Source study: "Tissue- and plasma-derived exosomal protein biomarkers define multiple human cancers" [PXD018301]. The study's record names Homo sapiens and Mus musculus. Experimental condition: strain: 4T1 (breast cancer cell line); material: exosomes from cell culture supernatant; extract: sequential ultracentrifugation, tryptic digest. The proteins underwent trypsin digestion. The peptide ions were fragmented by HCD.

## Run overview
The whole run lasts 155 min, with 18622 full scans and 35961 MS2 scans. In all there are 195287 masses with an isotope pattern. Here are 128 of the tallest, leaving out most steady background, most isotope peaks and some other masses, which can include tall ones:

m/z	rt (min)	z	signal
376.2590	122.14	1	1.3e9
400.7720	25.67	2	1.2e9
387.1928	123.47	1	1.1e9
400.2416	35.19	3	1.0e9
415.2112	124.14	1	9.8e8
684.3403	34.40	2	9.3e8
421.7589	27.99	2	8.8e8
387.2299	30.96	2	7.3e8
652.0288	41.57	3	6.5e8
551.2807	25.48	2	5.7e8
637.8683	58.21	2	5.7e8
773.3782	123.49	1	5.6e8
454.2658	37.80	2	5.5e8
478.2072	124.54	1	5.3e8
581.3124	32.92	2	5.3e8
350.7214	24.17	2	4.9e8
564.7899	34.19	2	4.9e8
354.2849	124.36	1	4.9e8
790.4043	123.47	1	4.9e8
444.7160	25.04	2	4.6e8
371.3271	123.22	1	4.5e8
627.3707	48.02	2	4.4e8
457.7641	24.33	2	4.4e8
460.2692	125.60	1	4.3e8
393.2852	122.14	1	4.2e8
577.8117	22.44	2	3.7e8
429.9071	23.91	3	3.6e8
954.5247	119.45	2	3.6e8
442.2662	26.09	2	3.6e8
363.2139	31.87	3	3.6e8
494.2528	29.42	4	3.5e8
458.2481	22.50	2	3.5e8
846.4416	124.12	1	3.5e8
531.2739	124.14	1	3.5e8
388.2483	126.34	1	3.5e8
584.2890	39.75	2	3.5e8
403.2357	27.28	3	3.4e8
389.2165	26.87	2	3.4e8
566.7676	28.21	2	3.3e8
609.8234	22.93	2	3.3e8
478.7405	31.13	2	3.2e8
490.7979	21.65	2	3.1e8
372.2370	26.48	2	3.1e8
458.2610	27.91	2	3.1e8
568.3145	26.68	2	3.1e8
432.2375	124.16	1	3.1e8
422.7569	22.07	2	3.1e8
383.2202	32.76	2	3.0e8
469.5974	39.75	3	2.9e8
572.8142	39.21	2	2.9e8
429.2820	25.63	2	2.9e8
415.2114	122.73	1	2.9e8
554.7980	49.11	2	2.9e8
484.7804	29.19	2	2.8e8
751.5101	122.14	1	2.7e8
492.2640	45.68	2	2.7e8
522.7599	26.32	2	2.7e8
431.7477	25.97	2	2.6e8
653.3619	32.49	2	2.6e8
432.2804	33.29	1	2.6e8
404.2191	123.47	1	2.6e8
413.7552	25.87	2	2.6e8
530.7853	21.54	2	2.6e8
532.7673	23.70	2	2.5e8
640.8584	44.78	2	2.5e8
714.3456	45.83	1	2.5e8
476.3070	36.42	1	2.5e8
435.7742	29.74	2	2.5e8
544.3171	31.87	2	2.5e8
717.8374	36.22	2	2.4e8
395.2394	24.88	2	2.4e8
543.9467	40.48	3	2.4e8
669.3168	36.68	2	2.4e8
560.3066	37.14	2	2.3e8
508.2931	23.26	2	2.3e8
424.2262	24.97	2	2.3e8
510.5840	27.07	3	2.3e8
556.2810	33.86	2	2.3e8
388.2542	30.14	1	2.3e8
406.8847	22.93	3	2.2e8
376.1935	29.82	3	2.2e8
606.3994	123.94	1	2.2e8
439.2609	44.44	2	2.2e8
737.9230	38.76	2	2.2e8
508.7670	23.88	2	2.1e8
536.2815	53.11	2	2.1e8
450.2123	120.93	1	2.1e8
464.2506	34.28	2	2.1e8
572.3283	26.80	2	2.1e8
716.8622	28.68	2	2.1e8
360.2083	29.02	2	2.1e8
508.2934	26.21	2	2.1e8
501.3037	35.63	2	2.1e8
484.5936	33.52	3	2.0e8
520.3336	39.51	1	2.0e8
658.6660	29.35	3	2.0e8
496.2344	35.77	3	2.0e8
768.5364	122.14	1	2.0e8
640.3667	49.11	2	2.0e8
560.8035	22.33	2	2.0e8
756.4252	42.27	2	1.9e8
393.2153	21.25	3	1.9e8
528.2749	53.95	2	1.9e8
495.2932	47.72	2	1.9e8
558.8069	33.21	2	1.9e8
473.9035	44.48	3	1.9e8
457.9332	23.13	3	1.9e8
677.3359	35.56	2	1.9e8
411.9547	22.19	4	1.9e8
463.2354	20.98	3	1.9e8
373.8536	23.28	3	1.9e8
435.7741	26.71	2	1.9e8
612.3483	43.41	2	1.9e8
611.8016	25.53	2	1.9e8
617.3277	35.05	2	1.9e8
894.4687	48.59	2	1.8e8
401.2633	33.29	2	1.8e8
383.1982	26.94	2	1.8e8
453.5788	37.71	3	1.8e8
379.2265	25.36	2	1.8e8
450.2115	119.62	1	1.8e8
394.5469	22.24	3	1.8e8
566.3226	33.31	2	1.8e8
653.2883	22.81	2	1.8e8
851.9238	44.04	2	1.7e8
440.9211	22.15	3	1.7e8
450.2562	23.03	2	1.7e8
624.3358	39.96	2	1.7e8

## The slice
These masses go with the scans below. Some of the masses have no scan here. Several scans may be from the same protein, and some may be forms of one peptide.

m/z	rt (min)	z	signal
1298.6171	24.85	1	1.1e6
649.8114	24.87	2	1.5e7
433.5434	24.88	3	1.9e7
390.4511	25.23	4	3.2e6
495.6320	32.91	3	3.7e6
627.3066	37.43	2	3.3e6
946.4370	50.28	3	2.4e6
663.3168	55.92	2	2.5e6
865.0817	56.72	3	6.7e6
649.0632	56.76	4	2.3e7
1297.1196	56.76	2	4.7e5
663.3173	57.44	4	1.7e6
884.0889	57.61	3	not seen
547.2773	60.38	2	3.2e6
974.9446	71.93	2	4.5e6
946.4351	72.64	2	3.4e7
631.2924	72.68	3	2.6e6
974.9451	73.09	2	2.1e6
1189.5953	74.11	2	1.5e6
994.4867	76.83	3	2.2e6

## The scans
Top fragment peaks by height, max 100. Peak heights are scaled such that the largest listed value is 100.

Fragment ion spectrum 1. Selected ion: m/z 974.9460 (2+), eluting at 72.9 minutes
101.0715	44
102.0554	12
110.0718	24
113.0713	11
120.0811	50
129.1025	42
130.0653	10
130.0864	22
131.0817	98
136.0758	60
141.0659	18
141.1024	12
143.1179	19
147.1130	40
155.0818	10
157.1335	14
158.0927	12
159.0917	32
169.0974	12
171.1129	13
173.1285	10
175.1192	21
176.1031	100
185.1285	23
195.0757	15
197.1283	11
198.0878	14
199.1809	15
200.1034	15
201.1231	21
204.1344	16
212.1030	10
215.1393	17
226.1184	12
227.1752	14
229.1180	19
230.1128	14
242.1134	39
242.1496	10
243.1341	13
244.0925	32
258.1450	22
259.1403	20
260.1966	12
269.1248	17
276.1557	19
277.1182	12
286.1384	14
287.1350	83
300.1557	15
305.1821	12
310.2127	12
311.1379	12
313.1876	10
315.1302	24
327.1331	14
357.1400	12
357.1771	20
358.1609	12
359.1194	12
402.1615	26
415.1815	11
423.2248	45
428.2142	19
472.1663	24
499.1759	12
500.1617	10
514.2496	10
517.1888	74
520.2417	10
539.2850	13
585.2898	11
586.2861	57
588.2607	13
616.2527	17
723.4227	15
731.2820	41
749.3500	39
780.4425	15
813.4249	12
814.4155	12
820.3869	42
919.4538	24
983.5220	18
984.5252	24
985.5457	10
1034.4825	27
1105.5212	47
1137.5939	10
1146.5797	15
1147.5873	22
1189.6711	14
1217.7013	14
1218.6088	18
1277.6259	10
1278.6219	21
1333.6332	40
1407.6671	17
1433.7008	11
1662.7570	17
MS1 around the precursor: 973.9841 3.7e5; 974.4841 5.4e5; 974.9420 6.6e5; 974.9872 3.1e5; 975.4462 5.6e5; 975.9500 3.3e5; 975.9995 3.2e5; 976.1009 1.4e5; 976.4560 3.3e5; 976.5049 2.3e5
Fragment ions: 147.1130: y1 | 276.1557: y2 | 423.2248: y3 | 586.2861: y4 | 749.3500: y5 | 820.3869: y6 | 919.4538: y7 | 1034.4825: y8 | 1105.5212: y9 | 1218.6088: y10 | 1333.6332: y11 | 1662.7570: y14 | 287.1350: b2 | 402.1615: b3 | 517.1888: b4 | 616.2527: b5 | 731.2820: b6 | 129.1025: y1-H2O | 130.0864: y1-NH3 | 258.1450: y2-H2O | 269.1248: b2-H2O | 499.1759: b4-H2O | 500.1617: b4-NH3 | 131.0817: a1 | 259.1403: a2 | 588.2607: a5 | 143.1179: int. VA-CO | 157.1335: int. IA-CO | 171.1129: int. VA | 185.1285: int. IA | 201.1231: int. DI-CO | 229.1180: int. DI | 244.0925: int. QD | 277.1182: int. FE | 286.1384: int. ADV | 300.1557: int. DIA | 311.1379: int. YF | 327.1331: int. YY | 357.1771: int. ADVA | 359.1194: int. QDD | 415.1815: int. DIAD | 101.0715: imm Q | 102.0554: imm E | 120.0811: imm F | 136.0758: imm Y
Shortlist: {"[+57.0215]-TQDDVDIADVAYYFEK": 0.75}

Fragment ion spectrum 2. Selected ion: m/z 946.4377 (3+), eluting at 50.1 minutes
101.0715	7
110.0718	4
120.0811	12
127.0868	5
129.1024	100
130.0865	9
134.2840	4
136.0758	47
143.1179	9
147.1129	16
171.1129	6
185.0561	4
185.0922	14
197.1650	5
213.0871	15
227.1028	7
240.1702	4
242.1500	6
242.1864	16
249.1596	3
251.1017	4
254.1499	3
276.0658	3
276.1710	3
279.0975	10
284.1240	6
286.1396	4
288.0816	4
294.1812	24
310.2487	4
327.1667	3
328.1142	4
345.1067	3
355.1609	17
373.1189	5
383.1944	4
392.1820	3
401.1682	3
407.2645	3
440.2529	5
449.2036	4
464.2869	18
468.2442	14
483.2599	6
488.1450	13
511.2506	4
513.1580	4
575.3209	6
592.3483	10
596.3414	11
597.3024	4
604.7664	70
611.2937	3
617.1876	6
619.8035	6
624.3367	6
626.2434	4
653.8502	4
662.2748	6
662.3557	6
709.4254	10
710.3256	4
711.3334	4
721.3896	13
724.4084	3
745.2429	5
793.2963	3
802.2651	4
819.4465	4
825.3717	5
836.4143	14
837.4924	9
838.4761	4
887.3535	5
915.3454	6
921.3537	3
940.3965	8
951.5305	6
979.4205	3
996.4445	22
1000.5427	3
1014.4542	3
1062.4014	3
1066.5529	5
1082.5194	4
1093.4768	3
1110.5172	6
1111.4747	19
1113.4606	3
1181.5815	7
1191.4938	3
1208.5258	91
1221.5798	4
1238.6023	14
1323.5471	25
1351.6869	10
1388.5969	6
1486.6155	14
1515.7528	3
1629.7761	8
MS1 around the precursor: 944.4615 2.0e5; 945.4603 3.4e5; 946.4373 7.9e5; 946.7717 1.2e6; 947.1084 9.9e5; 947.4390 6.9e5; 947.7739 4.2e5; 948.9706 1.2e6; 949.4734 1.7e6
Fragment ions: 147.1129: y1 | 294.1812: y2 | 407.2645: y3 | 464.2869: y4 | 592.3483: y5 | 721.3896: y6 | 836.4143: y7 | 996.4445: y8 | 1111.4747: y9 | 1208.5258: y10 | 604.7664: y10++ | 1323.5471: y11 | 662.2748: y11++ | 1486.6155: y12 | 242.1864: b2 | 596.3414: b6 | 709.4254: b7 | 951.5305: b9 | 1066.5529: b10 | 1181.5815: b11 | 1238.6023: b12 | 619.8035: b12++ | 1351.6869: b13 | 1629.7761: b15 | 129.1024: y1-H2O | 130.0865: y1-NH3 | 276.1710: y2-H2O | 575.3209: y5-NH3 | 979.4205: y8-NH3 | 1191.4938: y10-NH3 | 254.1499: b5-H2O++ | 1221.5798: b12-NH3 | 611.2937: b12-NH3++ | 143.1179: int. GL-CO | 171.1129: int. GL | 185.0922: int. DP-CO | 213.0871: int. DP | 227.1028: int. PE | 242.1500: int. IQ | 251.1017: int. YD-CO | 276.0658: int. DC[+57.0215] | 279.0975: int. YD | 284.1240: int. PEG | 286.1396: int. DGL | 288.0816: int. N[+0.9840]DG | 328.1142: int. DPD | 345.1067: int. NN[+0.9840]D | 355.1609: int. PEGA | 373.1189: int. PDC[+57.0215] | 392.1820: int. LYD | 401.1682: int. N[+0.9840]DGL | 449.2036: int. DGLY | 468.2442: int. PEGAI | 488.1450: int. DPDC[+57.0215] | 617.1876: int. PDC[+57.0215]DE | 745.2429: int. PDC[+57.0215]DEQ | 101.0715: imm Q | 120.0811: imm F | 136.0758: imm Y
Shortlist: {"IKPEGAIQNN[+0.9840]DGLYDPDC[+57.0215]DEQGLFK": 0.95, "IKPEGAIQN[+0.9840]NDGLYDPDC[+57.0215]DEQGLFK": 0.05}

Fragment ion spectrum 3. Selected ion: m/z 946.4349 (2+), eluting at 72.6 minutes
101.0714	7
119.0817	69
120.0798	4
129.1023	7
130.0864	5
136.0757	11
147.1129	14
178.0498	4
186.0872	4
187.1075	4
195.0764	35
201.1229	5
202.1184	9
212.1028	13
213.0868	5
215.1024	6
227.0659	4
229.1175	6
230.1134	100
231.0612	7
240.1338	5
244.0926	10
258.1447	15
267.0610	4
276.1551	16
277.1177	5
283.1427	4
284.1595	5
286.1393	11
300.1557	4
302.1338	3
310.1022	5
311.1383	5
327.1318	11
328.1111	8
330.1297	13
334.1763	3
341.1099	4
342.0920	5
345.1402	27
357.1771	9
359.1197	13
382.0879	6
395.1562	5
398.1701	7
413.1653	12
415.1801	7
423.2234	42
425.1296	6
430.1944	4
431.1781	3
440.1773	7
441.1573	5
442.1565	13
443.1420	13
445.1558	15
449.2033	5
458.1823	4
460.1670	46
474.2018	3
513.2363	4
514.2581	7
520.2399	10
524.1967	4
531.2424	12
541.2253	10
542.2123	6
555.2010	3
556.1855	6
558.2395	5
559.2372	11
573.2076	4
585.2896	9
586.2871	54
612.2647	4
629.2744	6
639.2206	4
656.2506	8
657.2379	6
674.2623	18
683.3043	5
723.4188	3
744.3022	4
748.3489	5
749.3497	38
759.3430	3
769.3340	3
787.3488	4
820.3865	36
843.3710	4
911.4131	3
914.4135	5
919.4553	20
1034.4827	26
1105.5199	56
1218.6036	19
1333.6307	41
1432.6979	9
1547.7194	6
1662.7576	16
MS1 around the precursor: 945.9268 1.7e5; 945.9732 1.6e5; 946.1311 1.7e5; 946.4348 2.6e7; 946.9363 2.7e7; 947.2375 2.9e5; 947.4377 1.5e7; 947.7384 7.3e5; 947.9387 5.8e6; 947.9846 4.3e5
Fragment ions: 147.1129: y1 | 276.1551: y2 | 423.2234: y3 | 586.2871: y4 | 749.3497: y5 | 820.3865: y6 | 919.4553: y7 | 1034.4827: y8 | 1105.5199: y9 | 1218.6036: y10 | 1333.6307: y11 | 1432.6979: y12 | 1547.7194: y13 | 1662.7576: y14 | 230.1134: b2 | 345.1402: b3 | 460.1670: b4 | 559.2372: b5 | 674.2623: b6 | 787.3488: b7 | 129.1023: y1-H2O | 130.0864: y1-NH3 | 258.1447: y2-H2O | 212.1028: b2-H2O | 213.0868: b2-NH3 | 327.1318: b3-H2O | 328.1111: b3-NH3 | 442.1565: b4-H2O | 443.1420: b4-NH3 | 541.2253: b5-H2O | 542.2123: b5-NH3 | 656.2506: b6-H2O | 657.2379: b6-NH3 | 769.3340: b7-H2O | 202.1184: a2 | 531.2424: a5 | 187.1075: int. DV-CO | 201.1229: int. DI-CO | 215.1024: int. DV | 229.1175: int. DI | 231.0612: int. DD | 244.0926: int. QD | 277.1177: int. FE | 283.1427: int. YF-CO | 286.1393: int. ADV | 300.1557: int. DIA | 311.1383: int. YF | 330.1297: int. DDV | 334.1763: int. VAY | 357.1771: int. ADVA | 359.1197: int. QDD | 398.1701: int. AYY | 415.1801: int. DIAD | 445.1558: int. DDVD | 449.2033: int. DVAY | 474.2018: int. YYF | 101.0714: imm Q | 120.0798: imm F | 136.0757: imm Y
Shortlist: {"TQDDVDIADVAYYFEK": 0.99}

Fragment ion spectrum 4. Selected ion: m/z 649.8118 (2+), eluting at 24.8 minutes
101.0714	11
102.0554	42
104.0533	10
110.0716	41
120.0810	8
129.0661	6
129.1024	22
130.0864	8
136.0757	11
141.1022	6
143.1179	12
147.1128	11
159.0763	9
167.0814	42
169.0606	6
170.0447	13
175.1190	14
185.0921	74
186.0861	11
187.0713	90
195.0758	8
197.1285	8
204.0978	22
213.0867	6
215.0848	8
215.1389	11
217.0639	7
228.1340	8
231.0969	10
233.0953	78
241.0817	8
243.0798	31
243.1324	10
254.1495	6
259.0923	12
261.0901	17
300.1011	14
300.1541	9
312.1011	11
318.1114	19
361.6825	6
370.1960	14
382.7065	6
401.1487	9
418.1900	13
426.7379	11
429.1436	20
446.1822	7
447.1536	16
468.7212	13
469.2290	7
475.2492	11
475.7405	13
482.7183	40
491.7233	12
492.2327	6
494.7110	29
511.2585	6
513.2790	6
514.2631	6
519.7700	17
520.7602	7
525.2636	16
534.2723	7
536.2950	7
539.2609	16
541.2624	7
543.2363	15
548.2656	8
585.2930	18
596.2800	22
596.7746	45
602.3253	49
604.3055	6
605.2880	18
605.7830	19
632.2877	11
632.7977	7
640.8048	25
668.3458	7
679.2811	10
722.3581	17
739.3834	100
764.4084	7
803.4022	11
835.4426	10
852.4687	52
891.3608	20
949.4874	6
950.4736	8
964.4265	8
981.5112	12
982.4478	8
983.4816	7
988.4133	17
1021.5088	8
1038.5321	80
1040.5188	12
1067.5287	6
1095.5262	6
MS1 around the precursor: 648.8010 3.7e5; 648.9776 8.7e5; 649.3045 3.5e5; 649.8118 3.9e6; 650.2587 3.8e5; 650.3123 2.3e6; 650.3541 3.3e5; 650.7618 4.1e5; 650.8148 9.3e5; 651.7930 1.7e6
Fragment ions: 204.0978: y2 | 602.3253: y5 | 739.3834: y6 | 370.1960: y6++ | 852.4687: y7 | 426.7379: y7++ | 981.5112: y8 | 1038.5321: y9 | 519.7700: y9++ | 585.2930: y10++ | 261.0901: b2 | 318.1114: b3 | 447.1536: b4 | 982.4478: b8 | 491.7233: b8++ | 1095.5262: b9 | 548.2656: b9++ | 605.2880: b10++ | 186.0861: y2-H2O | 187.0713: y2-NH3 | 300.1541: y3-NH3 | 722.3581: y6-NH3 | 361.6825: y6-NH3++ | 835.4426: y7-NH3 | 1021.5088: y9-NH3 | 511.2585: y9-NH3++ | 243.0798: b2-H2O | 300.1011: b3-H2O | 429.1436: b4-H2O | 679.2811: b6-H2O | 964.4265: b8-H2O | 482.7183: b8-H2O++ | 539.2609: b9-H2O++ | 596.2800: b10-H2O++ | 596.7746: b10-NH3++ | 102.0554: a1 | 233.0953: a2 | 1067.5287: a9 | 640.8048: precursor-H2O++ | 215.1389: int. EI-CO | 228.1340: int. LN | 243.1324: int. EI | 513.2790: int. RELN | 536.2950: int. EIHR | 104.0533: imm M | 110.0716: imm H
Shortlist: {"EMGEIHRELNA": 0.99}

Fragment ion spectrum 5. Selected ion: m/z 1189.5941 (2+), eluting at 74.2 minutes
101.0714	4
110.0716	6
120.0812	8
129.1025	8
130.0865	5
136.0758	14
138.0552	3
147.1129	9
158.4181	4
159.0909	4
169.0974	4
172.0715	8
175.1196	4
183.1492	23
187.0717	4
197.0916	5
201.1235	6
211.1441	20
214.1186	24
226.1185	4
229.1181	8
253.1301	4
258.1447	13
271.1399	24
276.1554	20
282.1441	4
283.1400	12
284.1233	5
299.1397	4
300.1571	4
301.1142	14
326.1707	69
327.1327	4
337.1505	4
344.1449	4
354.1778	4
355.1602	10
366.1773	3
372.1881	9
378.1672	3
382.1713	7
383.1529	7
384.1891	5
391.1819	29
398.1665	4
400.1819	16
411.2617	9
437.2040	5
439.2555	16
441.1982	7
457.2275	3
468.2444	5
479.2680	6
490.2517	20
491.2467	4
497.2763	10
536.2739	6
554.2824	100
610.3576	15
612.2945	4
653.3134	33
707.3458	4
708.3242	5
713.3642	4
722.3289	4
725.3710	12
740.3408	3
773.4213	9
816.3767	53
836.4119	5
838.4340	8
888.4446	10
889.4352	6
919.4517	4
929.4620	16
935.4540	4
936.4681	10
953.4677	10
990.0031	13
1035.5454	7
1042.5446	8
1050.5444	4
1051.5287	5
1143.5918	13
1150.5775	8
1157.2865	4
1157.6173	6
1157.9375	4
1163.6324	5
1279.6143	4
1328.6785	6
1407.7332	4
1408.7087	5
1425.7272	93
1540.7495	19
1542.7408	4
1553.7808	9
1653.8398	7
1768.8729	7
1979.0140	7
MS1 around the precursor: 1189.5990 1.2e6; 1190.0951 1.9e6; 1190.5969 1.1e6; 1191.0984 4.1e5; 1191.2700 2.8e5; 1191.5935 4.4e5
Fragment ions: 147.1129: y1 | 276.1554: y2 | 391.1819: y3 | 490.2517: y4 | 653.3134: y5 | 816.3767: y6 | 929.4620: y7 | 1042.5446: y8 | 1143.5918: y9 | 1328.6785: y11 | 1425.7272: y12 | 713.3642: y12++ | 1540.7495: y13 | 1653.8398: y14 | 1768.8729: y15 | 1979.0140: y17 | 990.0031: y17++ | 214.1186: b2 | 271.1399: b3 | 400.1819: b4 | 838.4340: b8 | 129.1025: y1-H2O | 130.0865: y1-NH3 | 258.1447: y2-H2O | 1408.7087: y12-NH3 | 197.0916: b2-NH3 | 253.1301: b3-H2O | 382.1713: b4-H2O | 383.1529: b4-NH3 | 708.3242: b7-NH3 | 935.4540: b9-H2O | 372.1881: a4 | 172.0715: int. NG | 183.1492: int. PL-CO | 187.0717: int. GE | 201.1235: int. LD-CO | 211.1441: int. PL | 229.1181: int. LD | 283.1400: int. PGQ | 284.1233: int. GEP | 299.1397: int. YY-CO | 301.1142: int. NGE | 326.1707: int. PLD | 327.1327: int. YY | 344.1449: int. DLD | 378.1672: int. YVD | 384.1891: int. PGQT | 398.1665: int. NGEP | 439.2555: int. PLDL | 441.1982: int. DLDP | 457.2275: int. LDLD | 554.2824: int. PLDLD | 610.3576: int. PGQTLI | 101.0714: imm Q | 136.0758: imm Y
Shortlist: {"VNGEPLDLDPGQTLIYYVDEK": 0.99}

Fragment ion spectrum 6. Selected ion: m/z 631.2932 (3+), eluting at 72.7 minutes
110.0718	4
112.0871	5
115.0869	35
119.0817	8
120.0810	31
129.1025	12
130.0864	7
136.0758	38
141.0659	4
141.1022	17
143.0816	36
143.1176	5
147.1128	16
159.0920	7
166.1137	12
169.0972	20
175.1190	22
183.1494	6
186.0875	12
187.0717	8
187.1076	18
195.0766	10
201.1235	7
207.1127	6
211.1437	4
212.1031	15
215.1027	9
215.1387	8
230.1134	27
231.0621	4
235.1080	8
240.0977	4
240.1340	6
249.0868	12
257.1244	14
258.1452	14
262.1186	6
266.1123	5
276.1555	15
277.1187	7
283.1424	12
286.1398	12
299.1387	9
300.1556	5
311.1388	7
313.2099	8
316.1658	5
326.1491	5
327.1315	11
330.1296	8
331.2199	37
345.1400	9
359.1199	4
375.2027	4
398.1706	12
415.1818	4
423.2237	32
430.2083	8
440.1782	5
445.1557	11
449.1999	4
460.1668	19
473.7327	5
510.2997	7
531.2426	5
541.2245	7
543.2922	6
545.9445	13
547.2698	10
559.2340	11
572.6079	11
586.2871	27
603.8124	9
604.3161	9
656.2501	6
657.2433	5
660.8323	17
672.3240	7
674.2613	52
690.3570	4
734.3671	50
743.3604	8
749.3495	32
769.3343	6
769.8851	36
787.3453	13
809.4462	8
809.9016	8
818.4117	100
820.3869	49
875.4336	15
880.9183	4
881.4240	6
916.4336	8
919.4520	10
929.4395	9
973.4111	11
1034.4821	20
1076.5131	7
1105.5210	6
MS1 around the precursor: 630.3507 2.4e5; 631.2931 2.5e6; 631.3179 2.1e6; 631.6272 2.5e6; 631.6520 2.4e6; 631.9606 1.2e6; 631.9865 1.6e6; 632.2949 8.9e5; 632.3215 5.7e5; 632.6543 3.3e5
The same neutral mass as scan 3, in a different charge state and at about the same time. Recurring here: scan 3's y2, y3, y4, y5, y6, y7, y8 and y9.
Fragment ions: 147.1128: y1 | 276.1555: y2 | 423.2237: y3 | 586.2871: y4 | 749.3495: y5 | 820.3869: y6 | 919.4520: y7 | 1034.4821: y8 | 1105.5210: y9 | 230.1134: b2 | 345.1400: b3 | 460.1668: b4 | 559.2340: b5 | 674.2613: b6 | 787.3453: b7 | 973.4111: b9 | 129.1025: y1-H2O | 130.0864: y1-NH3 | 258.1452: y2-H2O | 212.1031: b2-H2O | 327.1315: b3-H2O | 541.2245: b5-H2O | 656.2501: b6-H2O | 769.3343: b7-H2O | 531.2426: a5 | 286.1398: int. ADV | 300.1556: int. DIA | 330.1296: int. DDV | 359.1199: int. QDD | 398.1706: int. AYY | 415.1818: int. DIAD | 440.1782: int. YFE | 445.1557: int. DDVD | 449.1999: int. DVAY | 120.0810: imm F | 136.0758: imm Y
Shortlist: {"TQDDVDIADVAYYFEK": 0.99}

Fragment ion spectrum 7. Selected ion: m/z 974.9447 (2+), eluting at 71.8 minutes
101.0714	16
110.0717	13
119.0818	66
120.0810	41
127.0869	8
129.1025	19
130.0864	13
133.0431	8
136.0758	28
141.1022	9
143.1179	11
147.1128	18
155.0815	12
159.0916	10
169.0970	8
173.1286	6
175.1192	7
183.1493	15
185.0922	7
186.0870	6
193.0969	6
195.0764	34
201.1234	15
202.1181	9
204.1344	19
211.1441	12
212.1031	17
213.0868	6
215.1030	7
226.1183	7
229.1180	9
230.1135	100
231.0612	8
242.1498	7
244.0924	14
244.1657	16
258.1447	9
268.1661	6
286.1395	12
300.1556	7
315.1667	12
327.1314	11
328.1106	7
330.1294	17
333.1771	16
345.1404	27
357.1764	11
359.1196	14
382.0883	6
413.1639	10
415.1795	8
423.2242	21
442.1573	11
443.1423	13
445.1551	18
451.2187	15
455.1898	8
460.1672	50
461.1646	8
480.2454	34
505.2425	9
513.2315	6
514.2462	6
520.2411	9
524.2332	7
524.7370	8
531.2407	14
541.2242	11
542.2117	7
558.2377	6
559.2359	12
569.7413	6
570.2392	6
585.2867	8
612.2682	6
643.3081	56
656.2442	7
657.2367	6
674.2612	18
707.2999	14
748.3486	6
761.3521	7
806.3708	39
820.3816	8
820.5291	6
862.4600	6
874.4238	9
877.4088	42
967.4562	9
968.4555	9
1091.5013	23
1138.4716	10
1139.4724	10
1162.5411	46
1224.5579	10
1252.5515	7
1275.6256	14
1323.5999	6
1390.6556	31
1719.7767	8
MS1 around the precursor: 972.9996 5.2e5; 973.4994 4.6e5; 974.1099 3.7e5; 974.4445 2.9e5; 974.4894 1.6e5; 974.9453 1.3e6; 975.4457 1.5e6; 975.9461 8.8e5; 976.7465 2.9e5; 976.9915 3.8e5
Relative to scan 6, the neutral mass is about 57.02 Da heavier. The peaks in common include scan 6's b2, b3, b4, b5, b6 and y1. Moved by the same mass: that scan's y2 to 333.1771, y3 to 480.2454, y4 to 643.3081, y5 to 806.3708, y6 to 877.4088.
Fragment ions: 147.1128: y1 | 333.1771: y2 | 480.2454: y3 | 643.3081: y4 | 806.3708: y5 | 877.4088: y6 | 1091.5013: y8 | 1162.5411: y9 | 1275.6256: y10 | 1390.6556: y11 | 1719.7767: y14 | 230.1135: b2 | 345.1404: b3 | 460.1672: b4 | 559.2359: b5 | 674.2612: b6 | 129.1025: y1-H2O | 130.0864: y1-NH3 | 315.1667: y2-H2O | 212.1031: b2-H2O | 213.0868: b2-NH3 | 327.1314: b3-H2O | 328.1106: b3-NH3 | 442.1573: b4-H2O | 443.1423: b4-NH3 | 541.2242: b5-H2O | 542.2117: b5-NH3 | 657.2367: b6-NH3 | 202.1181: a2 | 531.2407: a5 | 201.1234: int. DI-CO | 215.1030: int. DV | 229.1180: int. DI | 231.0612: int. DD | 244.0924: int. QD | 286.1395: int. ADV | 300.1556: int. DIA | 330.1294: int. DDV | 357.1764: int. ADVA | 359.1196: int. QDD | 415.1795: int. DIAD | 445.1551: int. DDVD | 101.0714: imm Q | 120.0810: imm F | 136.0758: imm Y
Shortlist: {"TQDDVDIADVAYYFE[+57.0215]K": 0.75}

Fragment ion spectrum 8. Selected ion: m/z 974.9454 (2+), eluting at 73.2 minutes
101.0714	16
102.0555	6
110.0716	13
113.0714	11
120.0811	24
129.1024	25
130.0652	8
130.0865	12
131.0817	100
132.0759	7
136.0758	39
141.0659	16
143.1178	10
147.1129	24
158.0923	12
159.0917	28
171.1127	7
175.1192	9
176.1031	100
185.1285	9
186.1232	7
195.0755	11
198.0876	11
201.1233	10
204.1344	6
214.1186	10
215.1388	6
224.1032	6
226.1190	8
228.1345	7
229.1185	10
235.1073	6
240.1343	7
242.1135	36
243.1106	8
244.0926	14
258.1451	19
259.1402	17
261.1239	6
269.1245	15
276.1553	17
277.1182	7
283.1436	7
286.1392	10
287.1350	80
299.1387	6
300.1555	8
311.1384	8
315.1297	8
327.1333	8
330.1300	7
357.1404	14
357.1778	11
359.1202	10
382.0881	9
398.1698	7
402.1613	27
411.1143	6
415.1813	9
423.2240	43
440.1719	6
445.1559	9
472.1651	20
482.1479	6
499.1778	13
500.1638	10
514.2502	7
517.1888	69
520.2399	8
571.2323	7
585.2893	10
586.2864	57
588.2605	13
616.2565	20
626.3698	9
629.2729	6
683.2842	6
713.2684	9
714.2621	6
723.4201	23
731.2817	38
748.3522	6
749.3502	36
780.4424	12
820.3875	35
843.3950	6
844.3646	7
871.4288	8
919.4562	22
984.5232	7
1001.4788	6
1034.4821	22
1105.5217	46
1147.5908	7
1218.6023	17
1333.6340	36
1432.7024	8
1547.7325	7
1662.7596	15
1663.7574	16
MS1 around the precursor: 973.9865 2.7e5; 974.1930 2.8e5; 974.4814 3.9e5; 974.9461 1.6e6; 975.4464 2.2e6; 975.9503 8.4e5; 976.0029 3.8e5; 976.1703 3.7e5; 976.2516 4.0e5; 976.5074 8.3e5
Compared with scan 6, the neutral mass is about 57.02 Da heavier. Recurring here: that scan's y2, y3, y4, y5, y6, y7, y8 and y9. Shifted by that mass: scan 6's b2 to 287.1350, b3 to 402.1613, b4 to 517.1888, b5 to 616.2565, b6 to 731.2817.
Fragment ions: 147.1129: y1 | 276.1553: y2 | 423.2240: y3 | 586.2864: y4 | 749.3502: y5 | 820.3875: y6 | 919.4562: y7 | 1034.4821: y8 | 1105.5217: y9 | 1218.6023: y10 | 1333.6340: y11 | 1432.7024: y12 | 1547.7325: y13 | 1662.7596: y14 | 287.1350: b2 | 402.1613: b3 | 517.1888: b4 | 616.2565: b5 | 731.2817: b6 | 844.3646: b7 | 129.1024: y1-H2O | 130.0865: y1-NH3 | 258.1451: y2-H2O | 269.1245: b2-H2O | 499.1778: b4-H2O | 500.1638: b4-NH3 | 713.2684: b6-H2O | 714.2621: b6-NH3 | 131.0817: a1 | 259.1402: a2 | 588.2605: a5 | 143.1178: int. VA-CO | 171.1127: int. VA | 185.1285: int. IA | 201.1233: int. DI-CO | 229.1185: int. DI | 235.1073: int. AY | 244.0926: int. QD | 277.1182: int. FE | 283.1436: int. YF-CO | 286.1392: int. ADV | 299.1387: int. YY-CO | 300.1555: int. DIA | 311.1384: int. YF | 327.1333: int. YY | 330.1300: int. DDV | 357.1778: int. ADVA | 359.1202: int. QDD | 398.1698: int. AYY | 415.1813: int. DIAD | 445.1559: int. DDVD | 101.0714: imm Q | 102.0555: imm E | 120.0811: imm F | 136.0758: imm Y | 1663.7574: y14 isotope
Shortlist: {"[+57.0215]-TQDDVDIADVAYYFEK": 0.65}

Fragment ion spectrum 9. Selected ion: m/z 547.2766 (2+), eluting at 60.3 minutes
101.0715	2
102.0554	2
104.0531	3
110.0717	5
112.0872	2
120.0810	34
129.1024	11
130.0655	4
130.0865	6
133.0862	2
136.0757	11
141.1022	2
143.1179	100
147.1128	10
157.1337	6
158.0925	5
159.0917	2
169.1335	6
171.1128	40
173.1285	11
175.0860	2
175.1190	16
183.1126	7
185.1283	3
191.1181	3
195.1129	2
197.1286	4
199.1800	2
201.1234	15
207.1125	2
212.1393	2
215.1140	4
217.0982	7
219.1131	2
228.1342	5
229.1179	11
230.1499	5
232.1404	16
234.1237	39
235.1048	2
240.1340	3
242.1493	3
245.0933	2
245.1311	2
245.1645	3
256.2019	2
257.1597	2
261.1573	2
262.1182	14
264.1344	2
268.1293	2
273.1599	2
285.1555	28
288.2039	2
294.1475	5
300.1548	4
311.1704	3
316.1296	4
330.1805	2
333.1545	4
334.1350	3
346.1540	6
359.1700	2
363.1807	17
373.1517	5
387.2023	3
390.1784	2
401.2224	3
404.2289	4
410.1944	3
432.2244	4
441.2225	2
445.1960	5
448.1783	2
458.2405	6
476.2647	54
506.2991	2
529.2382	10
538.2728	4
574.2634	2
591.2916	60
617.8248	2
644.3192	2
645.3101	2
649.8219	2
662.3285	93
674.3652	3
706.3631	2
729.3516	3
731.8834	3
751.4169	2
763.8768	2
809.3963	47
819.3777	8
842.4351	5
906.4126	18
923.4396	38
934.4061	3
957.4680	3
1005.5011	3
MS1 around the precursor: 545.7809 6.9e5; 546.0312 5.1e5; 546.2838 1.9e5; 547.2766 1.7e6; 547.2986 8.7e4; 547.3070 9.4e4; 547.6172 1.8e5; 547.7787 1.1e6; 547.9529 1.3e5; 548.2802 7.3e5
Fragment ions: 175.1190: y1 | 232.1404: y2 | 363.1807: y3 | 476.2647: y4 | 591.2916: y5 | 662.3285: y6 | 809.3963: y7 | 923.4396: y8 | 171.1128: b2 | 285.1555: b3 | 432.2244: b4 | 158.0925: y1-NH3 | 215.1140: y2-NH3 | 346.1540: y3-NH3 | 574.2634: y5-NH3 | 644.3192: y6-H2O | 906.4126: y8-NH3 | 268.1293: b3-NH3 | 143.1179: a2 | 257.1597: a3 | 404.2289: a4 | 538.2728: precursor-H2O++ | 191.1181: int. FA-CO | 201.1234: int. DL-CO | 219.1131: int. FA | 228.1342: int. LN | 229.1179: int. DL | 234.1237: int. NF-CO | 245.1311: int. LM | 262.1182: int. NF | 300.1548: int. ADL | 333.1545: int. NFA | 104.0531: imm M | 112.0872: imm R-NH3 | 120.0810: imm F
Shortlist: {"GLNFADLMGR": 0.99}

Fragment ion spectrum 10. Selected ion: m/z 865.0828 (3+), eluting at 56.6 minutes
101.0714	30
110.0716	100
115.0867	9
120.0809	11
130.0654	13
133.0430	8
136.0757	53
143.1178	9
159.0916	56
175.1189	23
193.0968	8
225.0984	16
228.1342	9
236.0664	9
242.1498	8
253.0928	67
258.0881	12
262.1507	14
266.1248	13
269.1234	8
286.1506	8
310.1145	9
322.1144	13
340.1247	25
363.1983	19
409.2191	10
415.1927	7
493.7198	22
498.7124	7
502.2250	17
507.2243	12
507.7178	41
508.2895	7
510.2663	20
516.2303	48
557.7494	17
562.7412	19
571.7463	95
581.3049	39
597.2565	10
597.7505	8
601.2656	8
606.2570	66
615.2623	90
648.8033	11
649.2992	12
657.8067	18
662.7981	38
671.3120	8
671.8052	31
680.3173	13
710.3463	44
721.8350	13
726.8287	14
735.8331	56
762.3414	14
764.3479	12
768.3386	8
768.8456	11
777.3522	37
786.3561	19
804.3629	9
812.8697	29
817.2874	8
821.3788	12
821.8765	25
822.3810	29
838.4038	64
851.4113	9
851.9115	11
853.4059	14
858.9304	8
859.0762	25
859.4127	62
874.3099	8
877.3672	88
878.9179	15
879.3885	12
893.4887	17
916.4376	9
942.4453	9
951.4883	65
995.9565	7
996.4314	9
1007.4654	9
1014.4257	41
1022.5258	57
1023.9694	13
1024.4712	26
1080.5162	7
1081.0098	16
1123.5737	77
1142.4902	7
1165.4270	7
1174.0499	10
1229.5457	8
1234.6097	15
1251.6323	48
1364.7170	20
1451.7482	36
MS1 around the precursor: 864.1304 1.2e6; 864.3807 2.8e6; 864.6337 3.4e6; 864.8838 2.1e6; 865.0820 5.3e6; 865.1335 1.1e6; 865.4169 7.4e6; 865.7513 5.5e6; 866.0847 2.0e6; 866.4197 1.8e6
Fragment ions: 175.1189: y1 | 262.1507: y2 | 363.1983: y3 | 510.2663: y4 | 581.3049: y5 | 710.3463: y6 | 838.4038: y7 | 951.4883: y8 | 1022.5258: y9 | 1123.5737: y10 | 1251.6323: y11 | 1364.7170: y12 | 1451.7482: y13 | 858.9304: y15++ | 286.1506: b2 | 415.1927: b3 | 502.2250: b4 | 762.3414: b6 | 877.3672: b7 | 1014.4257: b8 | 507.7178: b8++ | 1142.4902: b9 | 571.7463: b9++ | 615.2623: b10++ | 671.8052: b11++ | 735.8331: b12++ | 786.3561: b13++ | 821.8765: b14++ | 942.4453: b16++ | 821.3788: y7-NH3 | 1234.6097: y11-NH3 | 1081.0098: y19-H2O++ | 269.1234: b2-NH3 | 498.7124: b8-H2O++ | 562.7412: b9-H2O++ | 606.2570: b10-H2O++ | 662.7981: b11-H2O++ | 726.8287: b12-H2O++ | 777.3522: b13-H2O++ | 812.8697: b14-H2O++ | 859.0762: precursor-H2O+++ | 859.4127: precursor-NH3+++ | 225.0984: int. DH-CO | 242.1498: int. LQ | 253.0928: int. DH | 266.1248: int. HQ | 101.0714: imm Q | 110.0716: imm H | 120.0809: imm F | 136.0757: imm Y | 822.3810: b14++ isotope
Shortlist: {"ERESPYDHQSLQTALQEAFTSR": 0.99}

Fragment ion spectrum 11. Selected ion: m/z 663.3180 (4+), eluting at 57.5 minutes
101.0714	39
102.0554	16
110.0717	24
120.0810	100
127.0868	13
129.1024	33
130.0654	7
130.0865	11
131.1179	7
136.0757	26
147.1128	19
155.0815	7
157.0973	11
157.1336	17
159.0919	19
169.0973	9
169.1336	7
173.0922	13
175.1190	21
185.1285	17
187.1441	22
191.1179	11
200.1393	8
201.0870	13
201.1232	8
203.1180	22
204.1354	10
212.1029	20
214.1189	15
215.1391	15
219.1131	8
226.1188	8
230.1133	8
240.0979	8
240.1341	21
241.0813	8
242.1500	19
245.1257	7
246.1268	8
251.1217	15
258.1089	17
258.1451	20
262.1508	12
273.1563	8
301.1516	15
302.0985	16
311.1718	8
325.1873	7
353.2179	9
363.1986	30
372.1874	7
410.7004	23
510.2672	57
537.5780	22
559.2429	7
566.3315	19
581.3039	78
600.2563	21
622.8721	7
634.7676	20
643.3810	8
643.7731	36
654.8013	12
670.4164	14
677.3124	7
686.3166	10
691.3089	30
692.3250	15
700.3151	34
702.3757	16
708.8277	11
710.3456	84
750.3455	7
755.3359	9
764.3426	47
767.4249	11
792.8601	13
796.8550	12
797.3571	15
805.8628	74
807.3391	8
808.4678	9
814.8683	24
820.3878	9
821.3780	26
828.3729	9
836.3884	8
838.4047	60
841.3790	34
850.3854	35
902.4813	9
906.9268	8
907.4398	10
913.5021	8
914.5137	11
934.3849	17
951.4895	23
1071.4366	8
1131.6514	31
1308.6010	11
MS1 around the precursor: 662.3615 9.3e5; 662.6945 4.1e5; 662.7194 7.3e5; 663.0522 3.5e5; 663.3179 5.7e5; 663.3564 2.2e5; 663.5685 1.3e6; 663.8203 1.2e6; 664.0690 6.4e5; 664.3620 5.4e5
Fragment ions: 175.1190: y1 | 262.1508: y2 | 363.1986: y3 | 510.2672: y4 | 581.3039: y5 | 710.3456: y6 | 838.4047: y7 | 951.4895: y8 | 559.2429: b4 | 934.3849: b7 | 600.2563: b9++ | 643.7731: b10++ | 700.3151: b11++ | 764.3426: b12++ | 814.8683: b13++ | 850.3854: b14++ | 906.9268: b15++ | 245.1257: y2-NH3 | 820.3878: y7-H2O | 821.3780: y7-NH3 | 410.7004: y7-H2O++ | 907.4398: y16-H2O++ | 634.7676: b10-H2O++ | 691.3089: b11-H2O++ | 755.3359: b12-H2O++ | 805.8628: b13-H2O++ | 841.3790: b14-H2O++ | 155.0815: int. TA-H2O | 157.1336: int. AL-CO | 173.0922: int. TA | 185.1285: int. AL | 191.1179: int. AF-CO | 201.0870: int. EA | 201.1232: int. SL | 212.1029: int. QT-H2O | 219.1131: int. AF | 230.1133: int. QT | 240.0979: int. QE-H2O | 242.1500: int. LQ | 258.1089: int. QE | 301.1516: int. QTA | 101.0714: imm Q | 102.0554: imm E | 110.0717: imm H | 120.0810: imm F | 136.0757: imm Y
Shortlist: {"[+57.0215]-ERESPYDHQSLQTALQEAFTSR": 0.30, "E[+57.0215]RESPYDHQSLQTALQEAFTSR": 0.20, "ERE[+57.0215]SPYDHQSLQTALQEAFTSR": 0.20}

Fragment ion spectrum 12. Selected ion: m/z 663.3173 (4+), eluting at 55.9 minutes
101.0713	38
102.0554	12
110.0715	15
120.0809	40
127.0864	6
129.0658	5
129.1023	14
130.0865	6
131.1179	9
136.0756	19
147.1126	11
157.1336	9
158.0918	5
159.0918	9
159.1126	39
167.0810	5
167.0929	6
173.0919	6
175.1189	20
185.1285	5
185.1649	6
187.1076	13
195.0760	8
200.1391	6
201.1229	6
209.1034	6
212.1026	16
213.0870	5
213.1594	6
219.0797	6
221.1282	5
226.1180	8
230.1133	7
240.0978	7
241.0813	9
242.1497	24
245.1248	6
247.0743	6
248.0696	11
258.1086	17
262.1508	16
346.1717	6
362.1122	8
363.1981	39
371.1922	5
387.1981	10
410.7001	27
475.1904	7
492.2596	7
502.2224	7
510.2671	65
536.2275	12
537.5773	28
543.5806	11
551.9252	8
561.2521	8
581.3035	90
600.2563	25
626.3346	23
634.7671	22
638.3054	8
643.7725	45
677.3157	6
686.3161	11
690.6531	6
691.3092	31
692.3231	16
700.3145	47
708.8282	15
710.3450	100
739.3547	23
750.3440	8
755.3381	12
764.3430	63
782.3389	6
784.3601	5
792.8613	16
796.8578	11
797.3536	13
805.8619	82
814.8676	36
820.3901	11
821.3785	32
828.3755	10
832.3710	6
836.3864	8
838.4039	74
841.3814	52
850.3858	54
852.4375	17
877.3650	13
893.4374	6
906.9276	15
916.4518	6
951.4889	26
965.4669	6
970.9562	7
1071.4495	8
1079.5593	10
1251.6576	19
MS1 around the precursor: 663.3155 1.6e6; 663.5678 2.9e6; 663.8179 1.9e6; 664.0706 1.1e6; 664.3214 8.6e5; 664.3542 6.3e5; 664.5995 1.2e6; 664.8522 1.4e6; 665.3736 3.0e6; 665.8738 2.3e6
Relative to scan 10, the neutral mass is about 57.01 Da heavier. The peaks in common include that scan's y1, y2, y3, y4, y5, y6, y7 and y8. Moved by the same mass, divided by the ion's charge: that scan's b8 to 1071.4495, b8++ to 536.2275, b9++ to 600.2563, b10++ to 643.7725, b11++ to 700.3145.
Fragment ions: 175.1189: y1 | 262.1508: y2 | 363.1981: y3 | 510.2671: y4 | 581.3035: y5 | 710.3450: y6 | 838.4039: y7 | 951.4889: y8 | 502.2224: b4 | 877.3650: b7 | 1071.4495: b8 | 536.2275: b8++ | 600.2563: b9++ | 643.7725: b10++ | 700.3145: b11++ | 764.3430: b12++ | 814.8676: b13++ | 543.5806: b13+++ | 850.3858: b14++ | 906.9276: b15++ | 970.9562: b16++ | 690.6531: b17+++ | 158.0918: y1-NH3 | 245.1248: y2-NH3 | 346.1717: y3-NH3 | 492.2596: y4-H2O | 820.3901: y7-H2O | 821.3785: y7-NH3 | 410.7001: y7-H2O++ | 634.7671: b10-H2O++ | 691.3092: b11-H2O++ | 755.3381: b12-H2O++ | 805.8619: b13-H2O++ | 841.3814: b14-H2O++ | 102.0554: a1 | 387.1981: a3 | 157.1336: int. AL-CO | 173.0919: int. TA | 185.1285: int. AL | 201.1229: int. SL | 212.1026: int. QT-H2O | 230.1133: int. QT | 240.0978: int. QE-H2O | 242.1497: int. LQ | 258.1086: int. QE | 371.1922: int. LQE | 101.0713: imm Q | 110.0715: imm H | 120.0809: imm F | 136.0756: imm Y
Shortlist: {"ERESPYDH[+57.0215]QSLQTALQEAFTSR": 0.70}

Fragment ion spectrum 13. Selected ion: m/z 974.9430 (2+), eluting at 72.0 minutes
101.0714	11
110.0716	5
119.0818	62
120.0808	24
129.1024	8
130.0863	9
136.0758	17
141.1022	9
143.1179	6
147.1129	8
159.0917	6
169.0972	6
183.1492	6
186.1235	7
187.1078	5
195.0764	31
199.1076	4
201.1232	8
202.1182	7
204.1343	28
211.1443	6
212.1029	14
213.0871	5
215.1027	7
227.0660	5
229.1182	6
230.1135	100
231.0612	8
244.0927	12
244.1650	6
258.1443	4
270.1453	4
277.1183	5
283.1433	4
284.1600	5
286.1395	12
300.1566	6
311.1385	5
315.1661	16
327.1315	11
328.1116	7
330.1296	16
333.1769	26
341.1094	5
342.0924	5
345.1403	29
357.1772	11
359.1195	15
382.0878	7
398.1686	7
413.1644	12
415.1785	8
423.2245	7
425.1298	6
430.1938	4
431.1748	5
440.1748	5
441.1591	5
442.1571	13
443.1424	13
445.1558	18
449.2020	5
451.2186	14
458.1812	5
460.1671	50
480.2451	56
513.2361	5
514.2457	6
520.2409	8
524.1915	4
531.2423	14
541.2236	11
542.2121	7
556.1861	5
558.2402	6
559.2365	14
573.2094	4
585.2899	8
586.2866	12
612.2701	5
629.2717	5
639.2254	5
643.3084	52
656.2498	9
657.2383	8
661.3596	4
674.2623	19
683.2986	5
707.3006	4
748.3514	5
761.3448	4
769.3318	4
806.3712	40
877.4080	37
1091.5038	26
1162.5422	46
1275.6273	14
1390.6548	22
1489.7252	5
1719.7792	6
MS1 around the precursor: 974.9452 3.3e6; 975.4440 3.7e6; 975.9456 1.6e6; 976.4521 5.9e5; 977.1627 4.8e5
Fragment ions: 204.1343: y1 | 333.1769: y2 | 480.2451: y3 | 643.3084: y4 | 806.3712: y5 | 877.4080: y6 | 1091.5038: y8 | 1162.5422: y9 | 1275.6273: y10 | 1390.6548: y11 | 1489.7252: y12 | 1719.7792: y14 | 230.1135: b2 | 345.1403: b3 | 460.1671: b4 | 559.2365: b5 | 674.2623: b6 | 186.1235: y1-H2O | 187.1078: y1-NH3 | 315.1661: y2-H2O | 212.1029: b2-H2O | 213.0871: b2-NH3 | 327.1315: b3-H2O | 328.1116: b3-NH3 | 442.1571: b4-H2O | 443.1424: b4-NH3 | 541.2236: b5-H2O | 542.2121: b5-NH3 | 656.2498: b6-H2O | 657.2383: b6-NH3 | 769.3318: b7-H2O | 202.1182: a2 | 531.2423: a5 | 201.1232: int. DI-CO | 215.1027: int. DV | 229.1182: int. DI | 231.0612: int. DD | 244.0927: int. QD | 277.1183: int. FE | 283.1433: int. YF-CO | 286.1395: int. ADV | 300.1566: int. DIA | 311.1385: int. YF | 330.1296: int. DDV | 357.1772: int. ADVA | 359.1195: int. QDD | 398.1686: int. AYY | 445.1558: int. DDVD | 449.2020: int. DVAY | 101.0714: imm Q | 120.0808: imm F | 136.0758: imm Y
Shortlist: {"TQDDVDIADVAYYFEK[+57.0215]": 0.40, "TQDDVDIADVAYYFE[+57.0215]K": 0.30}

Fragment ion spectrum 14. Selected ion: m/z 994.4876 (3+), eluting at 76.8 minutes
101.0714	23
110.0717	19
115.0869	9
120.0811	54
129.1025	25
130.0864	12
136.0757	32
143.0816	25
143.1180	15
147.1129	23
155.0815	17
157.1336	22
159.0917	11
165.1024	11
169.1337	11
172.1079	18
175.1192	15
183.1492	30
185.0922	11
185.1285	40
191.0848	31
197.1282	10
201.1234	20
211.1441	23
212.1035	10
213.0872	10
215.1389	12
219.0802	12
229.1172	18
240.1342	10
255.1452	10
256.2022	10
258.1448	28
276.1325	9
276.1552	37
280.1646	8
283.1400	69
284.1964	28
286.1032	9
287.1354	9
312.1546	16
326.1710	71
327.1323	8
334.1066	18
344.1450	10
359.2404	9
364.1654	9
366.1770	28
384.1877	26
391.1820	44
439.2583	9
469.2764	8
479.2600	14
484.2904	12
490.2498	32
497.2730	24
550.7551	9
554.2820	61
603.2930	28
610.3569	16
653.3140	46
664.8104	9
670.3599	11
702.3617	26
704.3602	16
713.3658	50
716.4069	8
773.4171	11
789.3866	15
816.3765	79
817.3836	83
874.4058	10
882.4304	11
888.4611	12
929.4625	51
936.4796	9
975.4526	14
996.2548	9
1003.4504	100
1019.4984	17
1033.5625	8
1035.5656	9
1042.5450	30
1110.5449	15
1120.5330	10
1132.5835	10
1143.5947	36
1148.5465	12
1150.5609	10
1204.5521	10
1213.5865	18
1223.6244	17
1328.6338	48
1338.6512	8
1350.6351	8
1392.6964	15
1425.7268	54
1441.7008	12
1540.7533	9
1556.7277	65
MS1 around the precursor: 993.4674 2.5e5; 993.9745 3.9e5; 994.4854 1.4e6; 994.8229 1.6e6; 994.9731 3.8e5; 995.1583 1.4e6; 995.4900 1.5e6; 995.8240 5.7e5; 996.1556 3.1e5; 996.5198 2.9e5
Compared with scan 5, the neutral mass is about 603.27 Da heavier. Recurring here: scan 5's y5, y6, y7, y8, y9, y12, y12++ and y13. Moved by the same mass: that scan's b2 to 817.3836 (b7 here), b3 to 874.4058 (b8 here), b4 to 1003.4504 (b9 here), b8 to 1441.7008 (b13 here).
Fragment ions: 147.1129: y1 | 276.1552: y2 | 391.1820: y3 | 490.2498: y4 | 653.3140: y5 | 816.3765: y6 | 929.4625: y7 | 1042.5450: y8 | 1143.5947: y9 | 1425.7268: y12 | 713.3658: y12++ | 1540.7533: y13 | 219.0802: b2 | 334.1066: b3 | 603.2930: b5 | 702.3617: b6 | 817.3836: b7 | 874.4058: b8 | 1003.4504: b9 | 550.7551: b10++ | 1213.5865: b11 | 664.8104: b12++ | 1441.7008: b13 | 1556.7277: b14 | 129.1025: y1-H2O | 130.0864: y1-NH3 | 258.1448: y2-H2O | 704.3602: y12-H2O++ | 191.0848: a2 | 789.3866: a7 | 975.4526: a9 | 155.0815: int. PG | 183.1492: int. PL-CO | 185.0922: int. DP-CO | 197.1282: int. TL-H2O | 201.1234: int. DL-CO | 211.1441: int. PL | 213.0872: int. DP | 215.1389: int. TL | 229.1172: int. DL | 283.1400: int. PGQ | 287.1354: int. GQT | 326.1710: int. PLD | 327.1323: int. YY | 344.1450: int. DLD | 384.1877: int. PGQT | 439.2583: int. PLDL | 484.2904: int. DLRV | 497.2730: int. PGQTL | 554.2820: int. PLDLD | 610.3569: int. PGQTLI | 101.0714: imm Q | 136.0757: imm Y
Shortlist: {"SMDLRVN[+0.9840]GEPLDLDPGQTLIYYVDEK": 0.99}

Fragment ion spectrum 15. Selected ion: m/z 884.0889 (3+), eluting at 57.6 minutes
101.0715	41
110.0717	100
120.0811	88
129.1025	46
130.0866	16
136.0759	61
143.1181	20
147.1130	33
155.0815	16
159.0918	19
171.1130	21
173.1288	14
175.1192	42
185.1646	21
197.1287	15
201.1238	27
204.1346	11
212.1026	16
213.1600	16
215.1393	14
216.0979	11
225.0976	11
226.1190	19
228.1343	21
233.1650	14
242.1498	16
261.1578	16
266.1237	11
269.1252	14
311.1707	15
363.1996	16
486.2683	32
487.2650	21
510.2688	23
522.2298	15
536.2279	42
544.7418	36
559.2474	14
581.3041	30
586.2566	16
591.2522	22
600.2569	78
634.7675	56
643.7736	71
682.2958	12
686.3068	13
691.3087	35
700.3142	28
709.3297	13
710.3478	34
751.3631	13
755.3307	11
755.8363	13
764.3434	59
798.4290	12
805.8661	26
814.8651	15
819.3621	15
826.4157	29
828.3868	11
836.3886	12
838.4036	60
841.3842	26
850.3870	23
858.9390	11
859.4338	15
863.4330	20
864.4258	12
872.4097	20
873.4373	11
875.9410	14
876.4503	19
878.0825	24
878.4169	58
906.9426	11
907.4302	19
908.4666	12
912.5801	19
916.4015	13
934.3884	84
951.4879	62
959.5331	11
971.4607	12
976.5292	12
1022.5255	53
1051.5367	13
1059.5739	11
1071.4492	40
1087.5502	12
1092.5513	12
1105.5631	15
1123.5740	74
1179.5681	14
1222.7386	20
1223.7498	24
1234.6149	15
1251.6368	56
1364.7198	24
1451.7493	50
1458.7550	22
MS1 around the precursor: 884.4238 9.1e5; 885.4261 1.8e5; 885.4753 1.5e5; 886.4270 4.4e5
Fragment ions: 175.1192: y1 | 363.1996: y3 | 510.2688: y4 | 581.3041: y5 | 710.3478: y6 | 838.4036: y7 | 951.4879: y8 | 1022.5255: y9 | 1123.5740: y10 | 1251.6368: y11 | 1364.7198: y12 | 1451.7493: y13 | 858.9390: y15++ | 559.2474: b4 | 819.3621: b6 | 934.3884: b7 | 1071.4492: b8 | 536.2279: b8++ | 600.2569: b9++ | 643.7736: b10++ | 700.3142: b11++ | 764.3434: b12++ | 814.8651: b13++ | 850.3870: b14++ | 1105.5631: y10-H2O | 1234.6149: y11-NH3 | 269.1252: b2-NH3 | 591.2522: b9-H2O++ | 634.7675: b10-H2O++ | 691.3087: b11-H2O++ | 755.8363: b12-NH3++ | 805.8661: b13-H2O++ | 841.3842: b14-H2O++ | 878.0825: precursor-H2O+++ | 878.4169: precursor-NH3+++ | 173.1288: int. SL-CO | 201.1238: int. SL | 216.0979: int. QS | 242.1498: int. LQ | 266.1237: int. HQ | 101.0715: imm Q | 110.0717: imm H | 120.0811: imm F | 136.0759: imm Y | 859.4338: y15++ isotope
Shortlist: {"ERE[+57.0215]SPYDHQSLQTALQEAFTSR": 0.45, "E[+57.0215]RESPYDHQSLQTALQEAFTSR": 0.10, "[+57.0215]-ERESPYDHQSLQTALQEAFTSR": 0.05}

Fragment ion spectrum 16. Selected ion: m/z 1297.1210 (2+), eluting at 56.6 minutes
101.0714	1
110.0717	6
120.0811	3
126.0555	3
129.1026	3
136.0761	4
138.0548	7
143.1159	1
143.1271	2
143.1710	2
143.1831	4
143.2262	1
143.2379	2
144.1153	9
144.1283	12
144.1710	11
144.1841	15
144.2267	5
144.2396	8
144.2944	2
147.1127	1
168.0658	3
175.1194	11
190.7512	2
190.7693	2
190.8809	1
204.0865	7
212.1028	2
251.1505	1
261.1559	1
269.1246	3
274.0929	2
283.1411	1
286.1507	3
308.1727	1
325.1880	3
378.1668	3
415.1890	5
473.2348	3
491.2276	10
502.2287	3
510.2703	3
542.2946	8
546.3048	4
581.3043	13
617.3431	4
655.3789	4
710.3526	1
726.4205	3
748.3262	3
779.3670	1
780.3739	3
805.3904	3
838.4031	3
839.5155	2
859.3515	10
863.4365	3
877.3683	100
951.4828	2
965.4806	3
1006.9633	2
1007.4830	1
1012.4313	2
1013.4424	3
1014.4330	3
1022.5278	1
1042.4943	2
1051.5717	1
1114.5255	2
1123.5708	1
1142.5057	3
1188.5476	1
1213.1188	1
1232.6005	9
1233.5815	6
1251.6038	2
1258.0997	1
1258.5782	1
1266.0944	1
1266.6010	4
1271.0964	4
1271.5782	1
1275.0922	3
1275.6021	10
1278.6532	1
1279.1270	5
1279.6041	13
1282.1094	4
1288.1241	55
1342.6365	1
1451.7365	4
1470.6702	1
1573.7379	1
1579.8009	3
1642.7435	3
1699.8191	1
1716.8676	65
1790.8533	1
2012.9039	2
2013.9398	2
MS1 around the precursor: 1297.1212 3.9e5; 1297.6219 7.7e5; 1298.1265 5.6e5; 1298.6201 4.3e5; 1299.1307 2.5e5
Same neutral mass as scan 10, in a different charge state and at about the same time. Shared peaks include scan 10's y4, y5, y6, y7, y8, y9, y10 and y13.
Fragment ions: 175.1194: y1 | 510.2703: y4 | 581.3043: y5 | 710.3526: y6 | 838.4031: y7 | 951.4828: y8 | 1022.5278: y9 | 1123.5708: y10 | 1451.7365: y13 | 1579.8009: y14 | 1716.8676: y15 | 1232.6005: y21++ | 286.1507: b2 | 415.1890: b3 | 502.2287: b4 | 877.3683: b7 | 1014.4330: b8 | 1142.5057: b9 | 1470.6702: b12 | 1642.7435: b14 | 2012.9039: b17 | 1006.9633: b17++ | 1042.4943: b18++ | 1699.8191: y15-NH3 | 269.1246: b2-NH3 | 859.3515: b7-H2O | 1288.1241: precursor-H2O++ | 101.0714: imm Q | 110.0717: imm H | 120.0811: imm F | 136.0761: imm Y
Shortlist: {"ERESPYDHQSLQTALQEAFTSR": 0.99}

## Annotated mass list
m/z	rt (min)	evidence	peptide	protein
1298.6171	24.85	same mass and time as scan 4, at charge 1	EMGEIHRELNA	Epcam
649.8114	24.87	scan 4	EMGEIHRELNA	Epcam
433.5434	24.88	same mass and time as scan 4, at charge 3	EMGEIHRELNA	Epcam
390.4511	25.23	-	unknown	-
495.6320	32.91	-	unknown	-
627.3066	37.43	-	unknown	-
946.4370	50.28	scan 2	IKPEGAIQNN[+0.9840]DGLYDPDC[+57.0215]DEQGLFK (site uncertain)	Epcam
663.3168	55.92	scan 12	ERESPYDH[+57.0215]QSLQTALQEAFTSR (uncertain)	Epcam, if the peptide is right
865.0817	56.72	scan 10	ERESPYDHQSLQTALQEAFTSR	Epcam
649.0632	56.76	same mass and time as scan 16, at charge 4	ERESPYDHQSLQTALQEAFTSR	Epcam
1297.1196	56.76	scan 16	ERESPYDHQSLQTALQEAFTSR	Epcam
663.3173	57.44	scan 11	[+57.0215]-ERESPYDHQSLQTALQEAFTSR (only a guess)	Epcam, if the peptide is right
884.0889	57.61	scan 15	ERE[+57.0215]SPYDHQSLQTALQEAFTSR (only a guess)	Epcam, if the peptide is right
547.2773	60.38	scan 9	GLNFADLMGR	Vat1
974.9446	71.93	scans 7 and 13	TQDDVDIADVAYYFE[+57.0215]K (uncertain)	Epcam, if the peptide is right
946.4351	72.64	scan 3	TQDDVDIADVAYYFEK	Epcam
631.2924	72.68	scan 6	TQDDVDIADVAYYFEK	Epcam
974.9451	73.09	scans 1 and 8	[+57.0215]-TQDDVDIADVAYYFEK (uncertain)	Epcam, if the peptide is right
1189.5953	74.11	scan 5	VNGEPLDLDPGQTLIYYVDEK	Epcam
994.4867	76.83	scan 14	SMDLRVN[+0.9840]GEPLDLDPGQTLIYYVDEK	Epcam

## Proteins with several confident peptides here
- Scans 2, 3, 4, 5, 6, 10, 14 and 16: 6 peptides of Epithelial cell adhesion molecule (Epcam, Q99JW5). These scans cover residues 82-106, 152-173, 203-218, 231-256 and 305-315 of its 315 residues. Scans 1, 7, 8, 11, 12, 13 and 15 may belong here too.